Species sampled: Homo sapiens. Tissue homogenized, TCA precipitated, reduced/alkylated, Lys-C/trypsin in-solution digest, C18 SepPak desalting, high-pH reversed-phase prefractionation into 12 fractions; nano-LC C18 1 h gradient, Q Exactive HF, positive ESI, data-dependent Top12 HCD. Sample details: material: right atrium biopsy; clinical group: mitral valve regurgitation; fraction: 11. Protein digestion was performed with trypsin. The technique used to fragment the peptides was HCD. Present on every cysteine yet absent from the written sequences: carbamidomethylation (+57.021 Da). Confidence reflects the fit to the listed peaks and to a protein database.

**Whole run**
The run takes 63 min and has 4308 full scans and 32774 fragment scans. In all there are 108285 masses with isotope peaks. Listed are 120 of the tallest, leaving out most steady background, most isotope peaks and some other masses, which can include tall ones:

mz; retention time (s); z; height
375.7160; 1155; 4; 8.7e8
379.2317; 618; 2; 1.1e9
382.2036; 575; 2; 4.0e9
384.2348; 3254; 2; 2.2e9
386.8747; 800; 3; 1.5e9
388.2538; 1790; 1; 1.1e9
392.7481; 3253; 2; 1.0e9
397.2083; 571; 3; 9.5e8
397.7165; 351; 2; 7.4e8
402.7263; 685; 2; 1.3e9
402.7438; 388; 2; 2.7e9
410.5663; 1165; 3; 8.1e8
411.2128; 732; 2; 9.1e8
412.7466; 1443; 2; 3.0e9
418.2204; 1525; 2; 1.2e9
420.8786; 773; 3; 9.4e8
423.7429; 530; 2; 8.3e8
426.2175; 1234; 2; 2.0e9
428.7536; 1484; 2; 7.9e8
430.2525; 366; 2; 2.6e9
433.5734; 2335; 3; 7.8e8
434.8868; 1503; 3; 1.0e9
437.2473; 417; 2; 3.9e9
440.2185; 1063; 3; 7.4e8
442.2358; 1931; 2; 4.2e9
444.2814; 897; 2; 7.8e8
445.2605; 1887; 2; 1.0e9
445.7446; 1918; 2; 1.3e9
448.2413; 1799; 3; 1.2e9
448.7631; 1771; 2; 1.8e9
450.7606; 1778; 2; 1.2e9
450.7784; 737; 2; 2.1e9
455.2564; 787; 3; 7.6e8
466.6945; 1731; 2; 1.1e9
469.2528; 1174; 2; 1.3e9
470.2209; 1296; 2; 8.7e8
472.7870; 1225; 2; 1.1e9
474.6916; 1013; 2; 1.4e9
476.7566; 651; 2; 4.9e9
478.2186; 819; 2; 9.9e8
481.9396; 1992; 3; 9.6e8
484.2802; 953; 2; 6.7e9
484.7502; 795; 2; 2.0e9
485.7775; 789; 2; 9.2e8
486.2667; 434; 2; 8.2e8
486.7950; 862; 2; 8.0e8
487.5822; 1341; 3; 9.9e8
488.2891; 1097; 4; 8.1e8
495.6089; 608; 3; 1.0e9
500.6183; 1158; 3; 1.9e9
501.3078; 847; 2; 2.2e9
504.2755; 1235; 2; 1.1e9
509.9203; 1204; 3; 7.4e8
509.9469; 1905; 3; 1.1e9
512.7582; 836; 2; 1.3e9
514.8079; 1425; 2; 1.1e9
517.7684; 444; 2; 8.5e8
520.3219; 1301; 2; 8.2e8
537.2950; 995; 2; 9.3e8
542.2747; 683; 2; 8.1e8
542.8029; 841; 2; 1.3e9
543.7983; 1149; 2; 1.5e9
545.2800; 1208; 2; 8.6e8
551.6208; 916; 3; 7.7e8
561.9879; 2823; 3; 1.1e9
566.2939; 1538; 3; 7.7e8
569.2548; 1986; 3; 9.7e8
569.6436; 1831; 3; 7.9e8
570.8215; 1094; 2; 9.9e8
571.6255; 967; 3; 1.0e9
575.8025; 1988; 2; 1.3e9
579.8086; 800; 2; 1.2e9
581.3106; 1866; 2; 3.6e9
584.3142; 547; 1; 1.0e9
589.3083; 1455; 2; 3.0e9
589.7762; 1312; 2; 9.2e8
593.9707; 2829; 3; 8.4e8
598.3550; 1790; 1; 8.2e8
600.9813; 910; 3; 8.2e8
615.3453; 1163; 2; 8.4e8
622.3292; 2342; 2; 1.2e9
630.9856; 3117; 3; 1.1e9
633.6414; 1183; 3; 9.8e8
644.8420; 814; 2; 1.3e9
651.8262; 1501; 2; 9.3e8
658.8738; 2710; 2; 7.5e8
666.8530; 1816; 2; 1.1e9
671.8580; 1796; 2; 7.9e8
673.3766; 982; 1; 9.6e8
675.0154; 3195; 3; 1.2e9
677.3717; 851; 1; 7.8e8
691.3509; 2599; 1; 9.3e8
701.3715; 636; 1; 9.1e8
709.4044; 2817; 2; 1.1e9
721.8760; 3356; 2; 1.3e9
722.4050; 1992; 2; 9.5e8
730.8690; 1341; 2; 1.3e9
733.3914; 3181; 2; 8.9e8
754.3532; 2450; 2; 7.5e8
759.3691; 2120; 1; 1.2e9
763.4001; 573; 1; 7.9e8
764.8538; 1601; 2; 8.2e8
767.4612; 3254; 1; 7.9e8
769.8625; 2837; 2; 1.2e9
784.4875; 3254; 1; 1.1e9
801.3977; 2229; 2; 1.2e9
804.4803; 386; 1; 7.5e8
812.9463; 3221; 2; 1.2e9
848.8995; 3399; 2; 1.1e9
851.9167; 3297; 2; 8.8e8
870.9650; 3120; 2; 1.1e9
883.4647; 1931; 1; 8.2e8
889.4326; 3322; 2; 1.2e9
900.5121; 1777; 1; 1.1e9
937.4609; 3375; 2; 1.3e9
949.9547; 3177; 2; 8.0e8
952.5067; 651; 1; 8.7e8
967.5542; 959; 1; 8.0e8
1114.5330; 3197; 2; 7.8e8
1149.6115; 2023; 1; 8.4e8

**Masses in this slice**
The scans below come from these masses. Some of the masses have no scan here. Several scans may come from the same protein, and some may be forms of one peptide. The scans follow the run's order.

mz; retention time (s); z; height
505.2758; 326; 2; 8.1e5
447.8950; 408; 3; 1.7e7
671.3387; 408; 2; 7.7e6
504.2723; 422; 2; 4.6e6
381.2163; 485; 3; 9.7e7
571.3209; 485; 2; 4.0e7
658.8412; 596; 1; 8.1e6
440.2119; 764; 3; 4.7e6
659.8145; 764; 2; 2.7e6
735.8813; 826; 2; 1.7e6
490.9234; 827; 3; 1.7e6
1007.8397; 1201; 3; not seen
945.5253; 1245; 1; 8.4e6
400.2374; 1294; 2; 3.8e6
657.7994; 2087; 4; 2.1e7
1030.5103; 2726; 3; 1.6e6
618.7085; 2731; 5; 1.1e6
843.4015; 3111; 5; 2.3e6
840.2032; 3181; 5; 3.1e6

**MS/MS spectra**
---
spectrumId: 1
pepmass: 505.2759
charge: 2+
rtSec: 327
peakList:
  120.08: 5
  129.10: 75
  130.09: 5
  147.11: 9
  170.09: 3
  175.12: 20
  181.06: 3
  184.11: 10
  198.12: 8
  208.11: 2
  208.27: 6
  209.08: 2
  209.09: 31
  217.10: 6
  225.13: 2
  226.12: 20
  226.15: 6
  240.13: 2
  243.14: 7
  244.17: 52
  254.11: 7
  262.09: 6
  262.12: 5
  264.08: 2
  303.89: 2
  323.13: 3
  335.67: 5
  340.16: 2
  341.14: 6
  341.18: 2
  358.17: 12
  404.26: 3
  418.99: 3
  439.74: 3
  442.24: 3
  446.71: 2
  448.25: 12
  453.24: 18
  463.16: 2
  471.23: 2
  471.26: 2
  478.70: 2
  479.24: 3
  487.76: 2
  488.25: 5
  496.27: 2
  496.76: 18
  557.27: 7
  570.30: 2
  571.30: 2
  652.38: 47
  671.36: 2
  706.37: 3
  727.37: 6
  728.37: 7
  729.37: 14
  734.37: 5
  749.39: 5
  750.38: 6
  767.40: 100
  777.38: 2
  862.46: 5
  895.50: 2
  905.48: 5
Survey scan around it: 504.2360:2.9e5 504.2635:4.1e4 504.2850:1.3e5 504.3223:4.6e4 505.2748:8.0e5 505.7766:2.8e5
Peak assignments: {"175.12": "y1", "404.26": "y3", "652.38": "y5", "767.40": "y6", "895.50": "y7", "448.25": "y7^2", "243.14": "b2", "358.17": "b3", "749.39": "y6-H2O", "750.38": "y6-NH3", "439.74": "y7-NH3^2", "225.13": "b2-H2O", "226.12": "b2-NH3", "340.16": "b3-H2O", "341.14": "b3-NH3", "496.27": "prec-H2O^2", "496.76": "prec-NH3^2", "120.08": "F immonium"}
Sequences that fit:
#1 NKDFTTKR	98%
Protein: Protein diaphanous homolog 2 (DIAPH2, O60879)

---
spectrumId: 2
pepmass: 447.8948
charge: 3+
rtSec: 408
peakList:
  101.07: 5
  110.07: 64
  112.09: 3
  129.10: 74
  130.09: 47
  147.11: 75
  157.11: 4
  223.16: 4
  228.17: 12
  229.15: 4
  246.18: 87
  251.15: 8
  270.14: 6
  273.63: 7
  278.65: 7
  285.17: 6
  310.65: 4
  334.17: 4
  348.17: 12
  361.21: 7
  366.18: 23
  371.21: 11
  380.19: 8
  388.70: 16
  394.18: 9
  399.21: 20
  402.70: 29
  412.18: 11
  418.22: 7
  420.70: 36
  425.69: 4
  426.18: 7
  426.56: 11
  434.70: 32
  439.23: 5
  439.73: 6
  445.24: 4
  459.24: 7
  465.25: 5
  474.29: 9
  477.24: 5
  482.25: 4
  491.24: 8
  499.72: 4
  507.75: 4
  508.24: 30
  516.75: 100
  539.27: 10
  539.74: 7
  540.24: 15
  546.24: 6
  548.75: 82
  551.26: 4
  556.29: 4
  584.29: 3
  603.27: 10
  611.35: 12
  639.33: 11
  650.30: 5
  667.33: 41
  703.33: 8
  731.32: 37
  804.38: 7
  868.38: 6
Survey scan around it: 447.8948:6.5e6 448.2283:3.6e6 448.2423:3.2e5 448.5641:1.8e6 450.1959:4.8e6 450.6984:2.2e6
Peak assignments: {"147.11": "y1", "246.18": "y2", "361.21": "y3", "474.29": "y4", "611.35": "y5", "285.17": "b2", "399.21": "b3", "546.24": "b4", "273.63": "b4^2", "603.27": "b5", "731.32": "b6", "868.38": "b7", "434.70": "b7^2", "491.24": "b8^2", "548.75": "b9^2", "129.10": "y1-H2O", "130.09": "y1-NH3", "228.17": "y2-H2O", "229.15": "y2-NH3", "482.25": "b4-CH4SO", "539.27": "b5-CH4SO", "667.33": "b6-CH4SO", "804.38": "b7-CH4SO", "425.69": "b7-H2O^2", "426.18": "b7-NH3^2", "539.74": "b9-H2O^2", "540.24": "b9-NH3^2", "371.21": "a3", "703.33": "a6", "426.56": "prec-CH4SO^3", "223.16": "internal HL-CO", "251.15": "internal HL", "366.18": "internal HLD", "465.25": "internal HLDV", "101.07": "Q immonium", "110.07": "H immonium", "112.09": "R-NH3 immonium"}
Sequences that fit:
#1 RQNM[+15.9949]GQHLDVK	99%
Protein: Plasma membrane calcium-transporting ATPase 4 (ATP2B4, P23634)

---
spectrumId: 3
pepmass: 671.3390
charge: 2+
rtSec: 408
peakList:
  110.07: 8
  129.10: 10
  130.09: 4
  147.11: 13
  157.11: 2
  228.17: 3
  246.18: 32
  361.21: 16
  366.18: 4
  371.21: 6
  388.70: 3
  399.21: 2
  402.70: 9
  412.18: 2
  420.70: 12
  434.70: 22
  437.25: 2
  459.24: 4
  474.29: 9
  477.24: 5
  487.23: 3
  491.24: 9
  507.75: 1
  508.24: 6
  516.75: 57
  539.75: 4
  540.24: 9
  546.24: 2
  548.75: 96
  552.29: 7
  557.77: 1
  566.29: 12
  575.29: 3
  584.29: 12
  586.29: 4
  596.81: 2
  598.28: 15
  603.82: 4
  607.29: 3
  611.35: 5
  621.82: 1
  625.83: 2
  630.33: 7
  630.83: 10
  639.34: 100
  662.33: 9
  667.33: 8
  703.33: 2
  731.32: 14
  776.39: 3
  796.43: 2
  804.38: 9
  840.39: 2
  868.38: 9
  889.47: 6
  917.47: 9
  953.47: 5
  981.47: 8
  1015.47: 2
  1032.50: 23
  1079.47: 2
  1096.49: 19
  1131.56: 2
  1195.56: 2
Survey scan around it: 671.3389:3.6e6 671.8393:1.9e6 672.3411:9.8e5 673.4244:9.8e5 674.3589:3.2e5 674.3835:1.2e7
The same neutral mass as scan 2, in a different charge state and at about the same time. Shared peaks include scan 2's b7^2, b8^2, b9^2, y1, y2, y3, y4 and y5.
Peak assignments: {"147.11": "y1", "246.18": "y2", "361.21": "y3", "474.29": "y4", "611.35": "y5", "796.43": "y7", "399.21": "b3", "546.24": "b4", "731.32": "b6", "868.38": "b7", "434.70": "b7^2", "981.47": "b8", "491.24": "b8^2", "1096.49": "b9", "548.75": "b9^2", "1195.56": "b10", "598.28": "b10^2", "129.10": "y1-H2O", "130.09": "y1-NH3", "228.17": "y2-H2O", "584.29": "y10-H2O^2", "667.33": "b6-CH4SO", "804.38": "b7-CH4SO", "917.47": "b8-CH4SO", "1032.50": "b9-CH4SO", "1079.47": "b9-NH3", "539.75": "b9-H2O^2", "540.24": "b9-NH3^2", "1131.56": "b10-CH4SO", "371.21": "a3", "703.33": "a6", "840.39": "a7", "953.47": "a8", "639.34": "prec-CH4SO^2", "662.33": "prec-H2O^2", "366.18": "internal HLD", "110.07": "H immonium"}
Sequences that fit:
#1 RQNM[+15.9949]GQHLDVK	99%
Protein: Plasma membrane calcium-transporting ATPase 4 (ATP2B4, P23634)

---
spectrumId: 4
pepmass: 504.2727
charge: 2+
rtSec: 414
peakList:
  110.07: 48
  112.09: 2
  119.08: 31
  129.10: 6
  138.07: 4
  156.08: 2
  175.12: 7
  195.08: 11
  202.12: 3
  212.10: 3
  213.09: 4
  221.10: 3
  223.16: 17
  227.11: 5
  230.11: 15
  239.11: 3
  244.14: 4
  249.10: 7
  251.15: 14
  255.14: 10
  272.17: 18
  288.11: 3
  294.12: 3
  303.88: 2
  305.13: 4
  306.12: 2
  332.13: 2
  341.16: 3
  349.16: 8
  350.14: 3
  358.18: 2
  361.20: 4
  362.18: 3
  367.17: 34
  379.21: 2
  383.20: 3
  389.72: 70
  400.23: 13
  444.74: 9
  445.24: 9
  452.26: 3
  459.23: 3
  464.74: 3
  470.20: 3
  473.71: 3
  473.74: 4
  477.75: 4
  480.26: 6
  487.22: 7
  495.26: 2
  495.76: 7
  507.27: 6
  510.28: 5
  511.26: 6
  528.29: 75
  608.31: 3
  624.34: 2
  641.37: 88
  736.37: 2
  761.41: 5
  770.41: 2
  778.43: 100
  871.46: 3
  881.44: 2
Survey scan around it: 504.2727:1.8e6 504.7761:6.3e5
Peak assignments: {"175.12": "y1", "272.17": "y2", "400.23": "y3", "528.29": "y4", "641.37": "y5", "778.43": "y6", "389.72": "y6^2", "230.11": "b2", "367.17": "b3", "480.26": "b4", "608.31": "b5", "736.37": "b6", "255.14": "y2-NH3", "383.20": "y3-NH3", "510.28": "y4-H2O", "511.26": "y4-NH3", "624.34": "y5-NH3", "761.41": "y6-NH3", "445.24": "y7-NH3^2", "212.10": "b2-H2O", "213.09": "b2-NH3", "349.16": "b3-H2O", "350.14": "b3-NH3", "202.12": "a2", "452.26": "a4", "495.26": "prec-H2O^2", "495.76": "prec-NH3^2", "223.16": "internal HI-CO", "251.15": "internal HI", "379.21": "internal QHI", "507.27": "internal QHIQ", "110.07": "H immonium", "112.09": "R-NH3 immonium"}
Sequences that fit:
#1 TQHIQQPR	99%
Protein: Death-associated protein 1 (DAP, P51397)

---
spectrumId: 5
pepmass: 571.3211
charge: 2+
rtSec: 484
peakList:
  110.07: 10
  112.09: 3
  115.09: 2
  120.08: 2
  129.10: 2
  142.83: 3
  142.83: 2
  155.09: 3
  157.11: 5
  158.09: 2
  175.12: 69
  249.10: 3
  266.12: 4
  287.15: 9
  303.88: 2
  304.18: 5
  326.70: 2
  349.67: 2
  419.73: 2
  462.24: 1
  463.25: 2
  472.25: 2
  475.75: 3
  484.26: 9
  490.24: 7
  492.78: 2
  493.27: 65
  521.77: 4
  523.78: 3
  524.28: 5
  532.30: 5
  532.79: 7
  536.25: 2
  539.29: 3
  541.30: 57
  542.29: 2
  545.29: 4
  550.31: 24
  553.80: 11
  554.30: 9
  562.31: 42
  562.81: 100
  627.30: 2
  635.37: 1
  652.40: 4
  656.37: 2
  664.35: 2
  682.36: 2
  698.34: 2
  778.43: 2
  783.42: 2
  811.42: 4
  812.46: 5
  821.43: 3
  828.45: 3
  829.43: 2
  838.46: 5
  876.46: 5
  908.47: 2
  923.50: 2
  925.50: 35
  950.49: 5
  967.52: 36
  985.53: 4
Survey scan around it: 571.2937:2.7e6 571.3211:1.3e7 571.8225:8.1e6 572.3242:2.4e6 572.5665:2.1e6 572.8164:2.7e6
Peak assignments: {"175.12": "y1", "652.40": "y5", "326.70": "y5^2", "838.46": "y7", "419.73": "y7^2", "304.18": "b2", "490.24": "b4", "627.30": "b5", "698.34": "b6", "349.67": "b6^2", "811.42": "b7", "967.52": "b8", "484.26": "b8^2", "157.11": "y1-H2O", "158.09": "y1-NH3", "635.37": "y5-NH3", "821.43": "y7-NH3", "287.15": "b2-NH3", "950.49": "b8-NH3", "475.75": "b8-NH3^2", "462.24": "a4", "783.42": "a7", "562.31": "prec-H2O^2", "562.81": "prec-NH3^2", "110.07": "H immonium", "112.09": "R-NH3 immonium", "120.08": "F immonium"}
Sequences that fit:
#1 FRGEHALRR	98%
Protein: NADH dehydrogenase [ubiquinone] iron-sulfur protein 8, mitochondrial (NDUFS8, O00217)

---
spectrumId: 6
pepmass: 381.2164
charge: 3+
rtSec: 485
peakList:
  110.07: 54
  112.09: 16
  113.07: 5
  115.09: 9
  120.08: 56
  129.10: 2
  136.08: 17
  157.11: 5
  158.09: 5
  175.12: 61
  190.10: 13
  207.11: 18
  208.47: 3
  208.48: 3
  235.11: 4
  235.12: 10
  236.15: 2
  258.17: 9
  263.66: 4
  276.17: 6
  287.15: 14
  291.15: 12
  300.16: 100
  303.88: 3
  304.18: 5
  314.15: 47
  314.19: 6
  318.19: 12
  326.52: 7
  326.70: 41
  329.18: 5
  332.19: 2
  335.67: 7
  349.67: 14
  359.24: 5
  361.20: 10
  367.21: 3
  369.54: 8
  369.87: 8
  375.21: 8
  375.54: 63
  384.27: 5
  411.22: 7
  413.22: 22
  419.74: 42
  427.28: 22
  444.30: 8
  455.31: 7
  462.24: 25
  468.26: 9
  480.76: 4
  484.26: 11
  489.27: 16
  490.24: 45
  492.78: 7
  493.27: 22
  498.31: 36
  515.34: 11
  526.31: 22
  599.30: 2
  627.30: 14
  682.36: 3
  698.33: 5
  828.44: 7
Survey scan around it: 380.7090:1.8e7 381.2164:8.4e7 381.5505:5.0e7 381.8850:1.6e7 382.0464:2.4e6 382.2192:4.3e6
The same neutral mass as scan 5, at another charge and at about the same time. The peaks in common include that scan's b4, b5, b6, b6^2, b8^2, y1, y5^2 and y7^2.
Peak assignments: {"175.12": "y1", "444.30": "y3", "515.34": "y4", "258.17": "y4^2", "326.70": "y5^2", "419.74": "y7^2", "332.19": "y8^3", "304.18": "b2", "490.24": "b4", "627.30": "b5", "314.15": "b5^2", "698.33": "b6", "349.67": "b6^2", "484.26": "b8^2", "157.11": "y1-H2O", "158.09": "y1-NH3", "314.19": "y2-NH3", "427.28": "y3-NH3", "498.31": "y4-NH3", "318.19": "y5-NH3^2", "411.22": "y7-NH3^2", "489.27": "y8-NH3^2", "287.15": "b2-NH3", "462.24": "a4", "599.30": "a5", "375.21": "prec-H2O^3", "375.54": "prec-NH3^3", "110.07": "H immonium", "112.09": "R-NH3 immonium", "120.08": "F immonium"}
Sequences that fit:
#1 FRGEHALRR	99%
Protein: NADH dehydrogenase [ubiquinone] iron-sulfur protein 8, mitochondrial (NDUFS8, O00217)

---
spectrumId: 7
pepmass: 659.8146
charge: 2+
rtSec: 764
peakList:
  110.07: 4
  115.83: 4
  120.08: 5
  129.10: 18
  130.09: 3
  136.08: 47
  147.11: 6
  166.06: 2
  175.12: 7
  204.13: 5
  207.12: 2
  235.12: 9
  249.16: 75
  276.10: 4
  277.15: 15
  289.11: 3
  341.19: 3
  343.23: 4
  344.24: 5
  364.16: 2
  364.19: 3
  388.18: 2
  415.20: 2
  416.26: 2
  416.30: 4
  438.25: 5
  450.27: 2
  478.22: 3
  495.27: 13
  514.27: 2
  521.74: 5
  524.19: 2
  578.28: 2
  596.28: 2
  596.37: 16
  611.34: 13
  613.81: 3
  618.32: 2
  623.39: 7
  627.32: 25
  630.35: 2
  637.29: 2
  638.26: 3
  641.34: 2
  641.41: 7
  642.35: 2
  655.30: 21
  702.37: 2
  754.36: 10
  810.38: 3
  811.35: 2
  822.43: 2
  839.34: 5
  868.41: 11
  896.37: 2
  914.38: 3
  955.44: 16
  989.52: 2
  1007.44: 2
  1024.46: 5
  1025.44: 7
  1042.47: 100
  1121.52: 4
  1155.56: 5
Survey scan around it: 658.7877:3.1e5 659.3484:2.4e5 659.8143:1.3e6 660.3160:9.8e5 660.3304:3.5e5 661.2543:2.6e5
Peak assignments: {"147.11": "y1", "204.13": "y2", "341.19": "y3", "438.25": "y4", "495.27": "y5", "655.30": "y6", "754.36": "y7", "868.41": "y8", "955.44": "y9", "478.22": "y9^2", "1042.47": "y10", "521.74": "y10^2", "1155.56": "y11", "578.28": "y11^2", "277.15": "b2", "364.19": "b3", "129.10": "y1-H2O", "130.09": "y1-NH3", "638.26": "y6-NH3", "1024.46": "y10-H2O", "1025.44": "y10-NH3", "249.16": "a2", "207.12": "internal PH-CO", "235.12": "internal PH", "289.11": "internal SSN", "388.18": "internal SSNV", "110.07": "H immonium", "136.08": "Y immonium"}
Sequences that fit:
#1 YISSNVCGPHGK	99%
Protein: Protein jagged-1 (JAG1, P78504)

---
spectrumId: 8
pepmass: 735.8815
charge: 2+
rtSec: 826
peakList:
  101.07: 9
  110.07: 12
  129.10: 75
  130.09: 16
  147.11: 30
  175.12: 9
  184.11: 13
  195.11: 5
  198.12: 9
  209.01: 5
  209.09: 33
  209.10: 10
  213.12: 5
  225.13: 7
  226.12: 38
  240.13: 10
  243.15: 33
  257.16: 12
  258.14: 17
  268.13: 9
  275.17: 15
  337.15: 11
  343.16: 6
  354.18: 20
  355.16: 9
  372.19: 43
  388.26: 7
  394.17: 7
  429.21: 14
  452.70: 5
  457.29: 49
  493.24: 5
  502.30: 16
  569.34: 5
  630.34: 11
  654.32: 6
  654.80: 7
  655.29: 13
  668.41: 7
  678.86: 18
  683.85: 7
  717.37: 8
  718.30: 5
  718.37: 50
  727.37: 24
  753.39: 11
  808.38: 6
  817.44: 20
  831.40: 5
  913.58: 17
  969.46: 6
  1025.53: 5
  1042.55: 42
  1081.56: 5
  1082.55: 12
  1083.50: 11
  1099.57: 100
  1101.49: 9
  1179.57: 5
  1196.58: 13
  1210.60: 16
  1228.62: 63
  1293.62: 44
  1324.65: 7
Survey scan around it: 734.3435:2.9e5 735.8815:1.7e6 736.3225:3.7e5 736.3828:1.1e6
Peak assignments: {"147.11": "y1", "275.17": "y2", "388.26": "y3", "502.30": "y4", "718.37": "y6", "817.44": "y7", "1042.55": "y9", "1099.57": "y10", "1228.62": "y11", "678.86": "y12^2", "243.15": "b2", "372.19": "b3", "429.21": "b4", "654.32": "b6", "753.39": "b7", "969.46": "b9", "1083.50": "b10", "1196.58": "b11", "1324.65": "b12", "129.10": "y1-H2O", "130.09": "y1-NH3", "257.16": "y2-H2O", "258.14": "y2-NH3", "1025.53": "y9-NH3", "1081.56": "y10-H2O", "1082.55": "y10-NH3", "1210.60": "y11-H2O", "225.13": "b2-H2O", "226.12": "b2-NH3", "354.18": "b3-H2O", "355.16": "b3-NH3", "1179.57": "b11-NH3", "727.37": "prec-NH3^2", "101.07": "Q immonium"}
Sequences that fit:
#1 NKEGPQVSENLQK	99%
Protein: Nuclear receptor coactivator 7 (NCOA7, Q8NI08)

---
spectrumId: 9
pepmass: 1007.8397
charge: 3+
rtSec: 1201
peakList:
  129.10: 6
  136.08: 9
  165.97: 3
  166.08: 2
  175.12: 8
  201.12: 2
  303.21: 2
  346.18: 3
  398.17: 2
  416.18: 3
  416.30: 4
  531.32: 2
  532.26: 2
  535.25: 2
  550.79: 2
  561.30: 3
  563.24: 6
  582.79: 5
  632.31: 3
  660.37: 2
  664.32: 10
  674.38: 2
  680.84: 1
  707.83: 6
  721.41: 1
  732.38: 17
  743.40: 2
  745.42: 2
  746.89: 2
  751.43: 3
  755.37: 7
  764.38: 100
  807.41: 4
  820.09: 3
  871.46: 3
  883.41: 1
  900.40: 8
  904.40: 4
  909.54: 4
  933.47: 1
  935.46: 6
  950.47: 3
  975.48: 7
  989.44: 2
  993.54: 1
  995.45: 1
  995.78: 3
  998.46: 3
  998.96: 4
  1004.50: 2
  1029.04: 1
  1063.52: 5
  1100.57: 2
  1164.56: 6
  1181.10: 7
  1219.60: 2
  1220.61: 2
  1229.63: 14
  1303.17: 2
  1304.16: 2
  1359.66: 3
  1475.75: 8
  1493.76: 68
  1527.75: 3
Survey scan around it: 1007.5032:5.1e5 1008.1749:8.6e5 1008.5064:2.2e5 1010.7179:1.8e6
Peak assignments: {"175.12": "y1", "721.41": "y6", "1359.66": "y12", "1181.10": "y22^2", "1229.63": "y23^2", "1303.17": "y24^2", "416.18": "b4", "563.24": "b5", "1220.61": "y23-H2O^2", "398.17": "b4-H2O", "975.48": "b19-NH3^2", "535.25": "a5"}
Sequences that fit:
#1 GDKDFPPAAAQVAHQKPHASMDKHPSPR selected as M+1	60%
#2 other	40%
Protein: Death-associated protein 1 (DAP, P51397), if the peptide is right

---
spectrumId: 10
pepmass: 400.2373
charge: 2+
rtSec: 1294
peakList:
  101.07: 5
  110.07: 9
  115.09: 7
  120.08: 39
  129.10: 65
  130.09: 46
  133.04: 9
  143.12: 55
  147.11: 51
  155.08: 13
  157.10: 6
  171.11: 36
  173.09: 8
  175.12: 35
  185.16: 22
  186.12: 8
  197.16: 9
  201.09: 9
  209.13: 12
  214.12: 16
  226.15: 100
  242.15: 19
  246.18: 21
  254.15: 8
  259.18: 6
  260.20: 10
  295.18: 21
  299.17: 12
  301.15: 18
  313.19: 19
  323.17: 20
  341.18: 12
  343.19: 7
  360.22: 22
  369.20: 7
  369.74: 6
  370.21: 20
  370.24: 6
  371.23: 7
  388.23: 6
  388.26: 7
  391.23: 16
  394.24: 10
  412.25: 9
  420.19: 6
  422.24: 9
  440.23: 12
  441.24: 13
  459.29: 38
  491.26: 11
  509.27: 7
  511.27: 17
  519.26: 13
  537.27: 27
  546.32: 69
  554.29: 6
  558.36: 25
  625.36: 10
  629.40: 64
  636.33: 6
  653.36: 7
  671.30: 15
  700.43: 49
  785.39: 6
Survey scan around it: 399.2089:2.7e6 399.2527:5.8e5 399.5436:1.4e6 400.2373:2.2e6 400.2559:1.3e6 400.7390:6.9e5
Peak assignments: -
Sequences that fit: no reliable match
Several fragments fit a peptide of similar m/z: VAAGLQIK [z=2] - y1 147.11, b2 171.11, b3 242.15, y2 260.20, b4 299.17, y3 388.26, b5 412.25, y5 558.36, y6 629.40, y7 700.43

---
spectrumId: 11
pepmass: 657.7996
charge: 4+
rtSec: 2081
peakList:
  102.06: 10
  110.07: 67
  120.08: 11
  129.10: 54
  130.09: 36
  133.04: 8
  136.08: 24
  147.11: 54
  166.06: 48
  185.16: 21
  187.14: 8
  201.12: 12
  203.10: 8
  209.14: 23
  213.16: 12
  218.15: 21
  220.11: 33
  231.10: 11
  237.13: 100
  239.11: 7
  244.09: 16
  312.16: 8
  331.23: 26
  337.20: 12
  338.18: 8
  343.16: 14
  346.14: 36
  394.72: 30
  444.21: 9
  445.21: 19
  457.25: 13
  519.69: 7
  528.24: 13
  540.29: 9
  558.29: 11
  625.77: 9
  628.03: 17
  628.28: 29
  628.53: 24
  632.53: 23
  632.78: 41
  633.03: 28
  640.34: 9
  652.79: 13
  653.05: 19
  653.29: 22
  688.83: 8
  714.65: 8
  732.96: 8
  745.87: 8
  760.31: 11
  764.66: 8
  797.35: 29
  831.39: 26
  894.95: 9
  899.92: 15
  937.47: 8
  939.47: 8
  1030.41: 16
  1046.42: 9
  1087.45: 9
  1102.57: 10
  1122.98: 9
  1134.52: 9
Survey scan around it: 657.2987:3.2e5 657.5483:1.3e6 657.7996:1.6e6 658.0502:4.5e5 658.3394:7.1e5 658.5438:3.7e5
Peak assignments: -
Sequences that fit: unidentified

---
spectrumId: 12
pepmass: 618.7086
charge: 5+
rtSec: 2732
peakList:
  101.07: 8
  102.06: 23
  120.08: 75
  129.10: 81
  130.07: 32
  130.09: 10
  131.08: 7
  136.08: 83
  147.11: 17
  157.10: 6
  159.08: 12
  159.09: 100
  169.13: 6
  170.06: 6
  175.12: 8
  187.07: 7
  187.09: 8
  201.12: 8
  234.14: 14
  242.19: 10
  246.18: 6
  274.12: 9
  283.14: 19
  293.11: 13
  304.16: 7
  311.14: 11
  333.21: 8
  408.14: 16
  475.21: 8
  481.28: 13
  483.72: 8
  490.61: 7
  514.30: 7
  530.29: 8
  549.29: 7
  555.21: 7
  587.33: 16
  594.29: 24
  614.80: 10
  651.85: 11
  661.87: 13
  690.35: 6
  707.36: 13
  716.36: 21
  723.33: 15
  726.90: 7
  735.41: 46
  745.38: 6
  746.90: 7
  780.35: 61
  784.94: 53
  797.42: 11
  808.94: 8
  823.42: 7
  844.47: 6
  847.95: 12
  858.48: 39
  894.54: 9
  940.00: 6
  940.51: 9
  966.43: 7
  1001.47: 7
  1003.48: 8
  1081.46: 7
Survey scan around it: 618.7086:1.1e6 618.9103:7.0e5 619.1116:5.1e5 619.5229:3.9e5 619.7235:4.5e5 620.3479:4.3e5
Peak assignments: {"147.11": "y1", "234.14": "y2", "333.21": "y3", "594.29": "y5", "723.33": "y6", "780.35": "y7", "966.43": "y8", "483.72": "y8^2", "1081.46": "y9", "242.19": "b2", "894.54": "b8", "661.87": "b12^2", "735.41": "b13^2", "490.61": "b13^3", "784.94": "b14^2", "858.48": "b15^2", "940.00": "b16^2", "129.10": "y1-H2O", "130.09": "y1-NH3", "530.29": "y5-CH4SO", "716.36": "y7-CH4SO", "475.21": "y8-NH3^2", "726.90": "b13-NH3^2", "159.08": "internal GE-CO", "187.07": "internal GE", "283.14": "internal FY-CO", "293.11": "internal YE", "311.14": "internal FY", "408.14": "internal YED", "555.21": "internal FYED", "101.07": "Q immonium", "102.06": "E immonium", "120.08": "F immonium", "136.08": "Y immonium", "159.09": "W immonium"}
Sequences that fit:
#1 LKKPDQAIKGDQFVFYEDWGENM[+15.9949]VSK selected as M+1	99%
Protein: Acylamino-acid-releasing enzyme (APEH, P13798)

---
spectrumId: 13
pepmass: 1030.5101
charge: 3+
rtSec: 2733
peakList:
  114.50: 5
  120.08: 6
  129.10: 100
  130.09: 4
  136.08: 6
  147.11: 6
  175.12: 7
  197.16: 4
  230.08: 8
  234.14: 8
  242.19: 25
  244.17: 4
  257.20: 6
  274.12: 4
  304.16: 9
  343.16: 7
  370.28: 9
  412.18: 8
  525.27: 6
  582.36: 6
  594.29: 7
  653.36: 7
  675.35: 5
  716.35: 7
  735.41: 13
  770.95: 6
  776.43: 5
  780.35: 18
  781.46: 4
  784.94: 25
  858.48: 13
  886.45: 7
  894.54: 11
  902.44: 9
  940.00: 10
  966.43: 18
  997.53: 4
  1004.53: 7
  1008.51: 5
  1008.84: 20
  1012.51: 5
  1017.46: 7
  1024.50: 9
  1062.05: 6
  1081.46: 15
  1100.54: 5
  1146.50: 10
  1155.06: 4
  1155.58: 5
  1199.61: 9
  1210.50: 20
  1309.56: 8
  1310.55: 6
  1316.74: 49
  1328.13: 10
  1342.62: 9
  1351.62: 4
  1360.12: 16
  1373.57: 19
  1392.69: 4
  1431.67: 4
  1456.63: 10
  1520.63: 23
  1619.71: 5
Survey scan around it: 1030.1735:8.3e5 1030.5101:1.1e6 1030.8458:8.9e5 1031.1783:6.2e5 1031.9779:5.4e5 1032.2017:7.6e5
Peak assignments: {"147.11": "y1", "234.14": "y2", "594.29": "y5", "780.35": "y7", "966.43": "y8", "1081.46": "y9", "1210.50": "y10", "1373.57": "y11", "1520.63": "y12", "1619.71": "y13", "1360.12": "y23^2", "242.19": "b2", "370.28": "b3", "582.36": "b5", "781.46": "b7", "894.54": "b8", "735.41": "b13^2", "784.94": "b14^2", "858.48": "b15^2", "940.00": "b16^2", "1004.53": "b17^2", "1062.05": "b18^2", "129.10": "y1-H2O", "130.09": "y1-NH3", "716.35": "y7-CH4SO", "902.44": "y8-CH4SO", "1017.46": "y9-CH4SO", "1146.50": "y10-CH4SO", "1309.56": "y11-CH4SO", "1456.63": "y12-CH4SO", "1328.13": "y23-CH4SO^2", "1351.62": "y23-NH3^2", "653.36": "b12-NH3^2", "776.43": "b14-NH3^2", "1008.84": "prec-CH4SO^3", "1024.50": "prec-NH3^3", "257.20": "internal KK", "412.18": "internal PDQA", "525.27": "internal PDQAI", "120.08": "F immonium", "136.08": "Y immonium"}
Sequences that fit:
#1 LKKPDQAIKGDQFVFYEDWGENM[+15.9949]VSK selected as M+1	99%
Protein: Acylamino-acid-releasing enzyme (APEH, P13798)

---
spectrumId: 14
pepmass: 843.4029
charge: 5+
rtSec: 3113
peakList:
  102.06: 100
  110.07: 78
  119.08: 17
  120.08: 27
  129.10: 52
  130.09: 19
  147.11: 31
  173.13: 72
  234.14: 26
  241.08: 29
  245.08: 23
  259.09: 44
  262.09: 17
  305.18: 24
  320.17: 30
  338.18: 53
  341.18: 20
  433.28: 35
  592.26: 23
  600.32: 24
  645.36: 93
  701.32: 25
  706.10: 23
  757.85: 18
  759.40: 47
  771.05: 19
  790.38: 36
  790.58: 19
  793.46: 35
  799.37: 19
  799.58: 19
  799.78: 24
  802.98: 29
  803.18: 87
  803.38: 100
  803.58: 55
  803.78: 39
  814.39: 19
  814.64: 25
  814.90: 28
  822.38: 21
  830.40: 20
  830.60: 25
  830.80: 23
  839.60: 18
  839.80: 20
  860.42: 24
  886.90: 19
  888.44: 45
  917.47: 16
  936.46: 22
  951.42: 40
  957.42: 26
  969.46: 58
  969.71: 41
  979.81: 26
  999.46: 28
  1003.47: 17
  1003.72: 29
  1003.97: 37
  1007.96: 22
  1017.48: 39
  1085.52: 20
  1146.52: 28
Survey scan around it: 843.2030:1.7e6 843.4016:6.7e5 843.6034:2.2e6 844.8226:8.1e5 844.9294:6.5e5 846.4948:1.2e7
Peak assignments: {"147.11": "y1", "234.14": "y2", "305.18": "y3", "433.28": "y4", "645.36": "y6", "759.40": "y7", "888.44": "y8", "1017.48": "y9", "1146.52": "y10", "1085.52": "y28^3", "802.98": "y34^5", "338.18": "b3", "957.42": "b8", "701.32": "b12^2", "757.85": "b13^2", "822.38": "b14^2", "886.90": "b15^2", "951.42": "b16^2", "1007.96": "b17^2", "790.38": "b20^3", "860.42": "b22^3", "936.46": "b24^3", "129.10": "y1-H2O", "130.09": "y1-NH3", "999.46": "y9-H2O", "320.17": "b3-H2O", "173.13": "a2", "839.60": "prec-NH3^5", "241.08": "internal EE-H2O", "245.08": "internal DE", "259.09": "internal EE", "341.18": "internal PDK", "102.06": "E immonium", "110.07": "H immonium", "120.08": "F immonium", "803.18": "y34^5+i", "803.38": "y34^5+2i", "803.58": "y34^5+3i", "839.80": "prec-NH3^5+i"}
Sequences that fit:
#1 SIHSFM[+15.9949]THPEFAIEEELPRTPLLDEEEEENPDKASK selected as M+2	95%
Protein: Plasma membrane calcium-transporting ATPase 4 (ATP2B4, P23634)

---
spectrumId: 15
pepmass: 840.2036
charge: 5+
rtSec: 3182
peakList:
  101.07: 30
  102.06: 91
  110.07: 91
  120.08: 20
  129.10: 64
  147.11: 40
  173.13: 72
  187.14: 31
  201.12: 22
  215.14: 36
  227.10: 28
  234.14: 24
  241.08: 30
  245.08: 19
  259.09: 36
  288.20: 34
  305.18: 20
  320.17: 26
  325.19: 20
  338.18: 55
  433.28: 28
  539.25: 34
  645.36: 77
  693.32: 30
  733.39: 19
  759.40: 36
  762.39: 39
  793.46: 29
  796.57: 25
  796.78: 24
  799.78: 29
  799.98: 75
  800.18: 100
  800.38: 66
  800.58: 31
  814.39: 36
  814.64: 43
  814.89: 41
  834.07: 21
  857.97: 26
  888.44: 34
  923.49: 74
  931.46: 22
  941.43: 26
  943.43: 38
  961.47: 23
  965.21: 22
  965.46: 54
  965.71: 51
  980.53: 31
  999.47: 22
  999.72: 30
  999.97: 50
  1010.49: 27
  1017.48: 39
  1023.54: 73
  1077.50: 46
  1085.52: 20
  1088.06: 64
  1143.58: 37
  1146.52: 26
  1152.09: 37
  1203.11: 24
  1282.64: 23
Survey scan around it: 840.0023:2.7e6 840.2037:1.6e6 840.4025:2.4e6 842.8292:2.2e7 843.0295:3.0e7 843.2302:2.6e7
Peak assignments: {"147.11": "y1", "234.14": "y2", "305.18": "y3", "433.28": "y4", "645.36": "y6", "759.40": "y7", "888.44": "y8", "1017.48": "y9", "1146.52": "y10", "1085.52": "y28^3", "799.78": "y34^5", "201.12": "b2", "338.18": "b3", "941.43": "b8", "693.32": "b12^2", "943.43": "b16^2", "999.97": "b17^2", "129.10": "y1-H2O", "999.47": "y9-H2O", "320.17": "b3-H2O", "173.13": "a2", "102.06": "E immonium", "110.07": "H immonium", "120.08": "F immonium", "799.98": "y34^5+i", "800.18": "y34^5+2i", "800.38": "y34^5+3i"}
Sequences that fit:
#1 SIHSFMTHPEFAIEEELPRTPLLDEEEEENPDKASK selected as M+2	90%
Protein: Plasma membrane calcium-transporting ATPase 4 (ATP2B4, P23634)

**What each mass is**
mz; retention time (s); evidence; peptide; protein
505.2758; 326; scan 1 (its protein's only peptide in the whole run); NKDFTTKR; DIAPH2 (rests on one peptide)
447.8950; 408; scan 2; RQNM[+15.9949]GQHLDVK; ATP2B4
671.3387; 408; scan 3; RQNM[+15.9949]GQHLDVK; ATP2B4
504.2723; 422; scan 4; TQHIQQPR; DAP
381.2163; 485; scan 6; FRGEHALRR; NDUFS8
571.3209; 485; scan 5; FRGEHALRR; NDUFS8
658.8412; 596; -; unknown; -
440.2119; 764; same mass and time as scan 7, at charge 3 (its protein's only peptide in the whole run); YISSNVCGPHGK; JAG1 (rests on one peptide)
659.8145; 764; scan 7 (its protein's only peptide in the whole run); YISSNVCGPHGK; JAG1 (rests on one peptide)
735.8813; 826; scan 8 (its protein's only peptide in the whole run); NKEGPQVSENLQK; NCOA7 (rests on one peptide)
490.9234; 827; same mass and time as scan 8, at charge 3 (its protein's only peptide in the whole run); NKEGPQVSENLQK; NCOA7 (rests on one peptide)
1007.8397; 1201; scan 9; GDKDFPPAAAQVAHQKPHASMDKHPSPR selected as M+1 (uncertain); DAP, if the peptide is right
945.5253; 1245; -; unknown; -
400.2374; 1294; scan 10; unknown; -
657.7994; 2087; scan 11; unknown; -
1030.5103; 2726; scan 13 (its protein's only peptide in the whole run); LKKPDQAIKGDQFVFYEDWGENM[+15.9949]VSK selected as M+1; APEH (rests on one peptide)
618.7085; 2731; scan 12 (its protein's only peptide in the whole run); LKKPDQAIKGDQFVFYEDWGENM[+15.9949]VSK selected as M+1; APEH (rests on one peptide)
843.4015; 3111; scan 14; SIHSFM[+15.9949]THPEFAIEEELPRTPLLDEEEEENPDKASK selected as M+2; ATP2B4
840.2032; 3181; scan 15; SIHSFMTHPEFAIEEELPRTPLLDEEEEENPDKASK selected as M+2; ATP2B4

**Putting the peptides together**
- Scans 2, 3, 14 and 15: 2 peptides of Plasma membrane calcium-transporting ATPase 4 (ATP2B4, P23634). These scans cover residues 1122-1132 and 1162-1197 of its 1241 residues.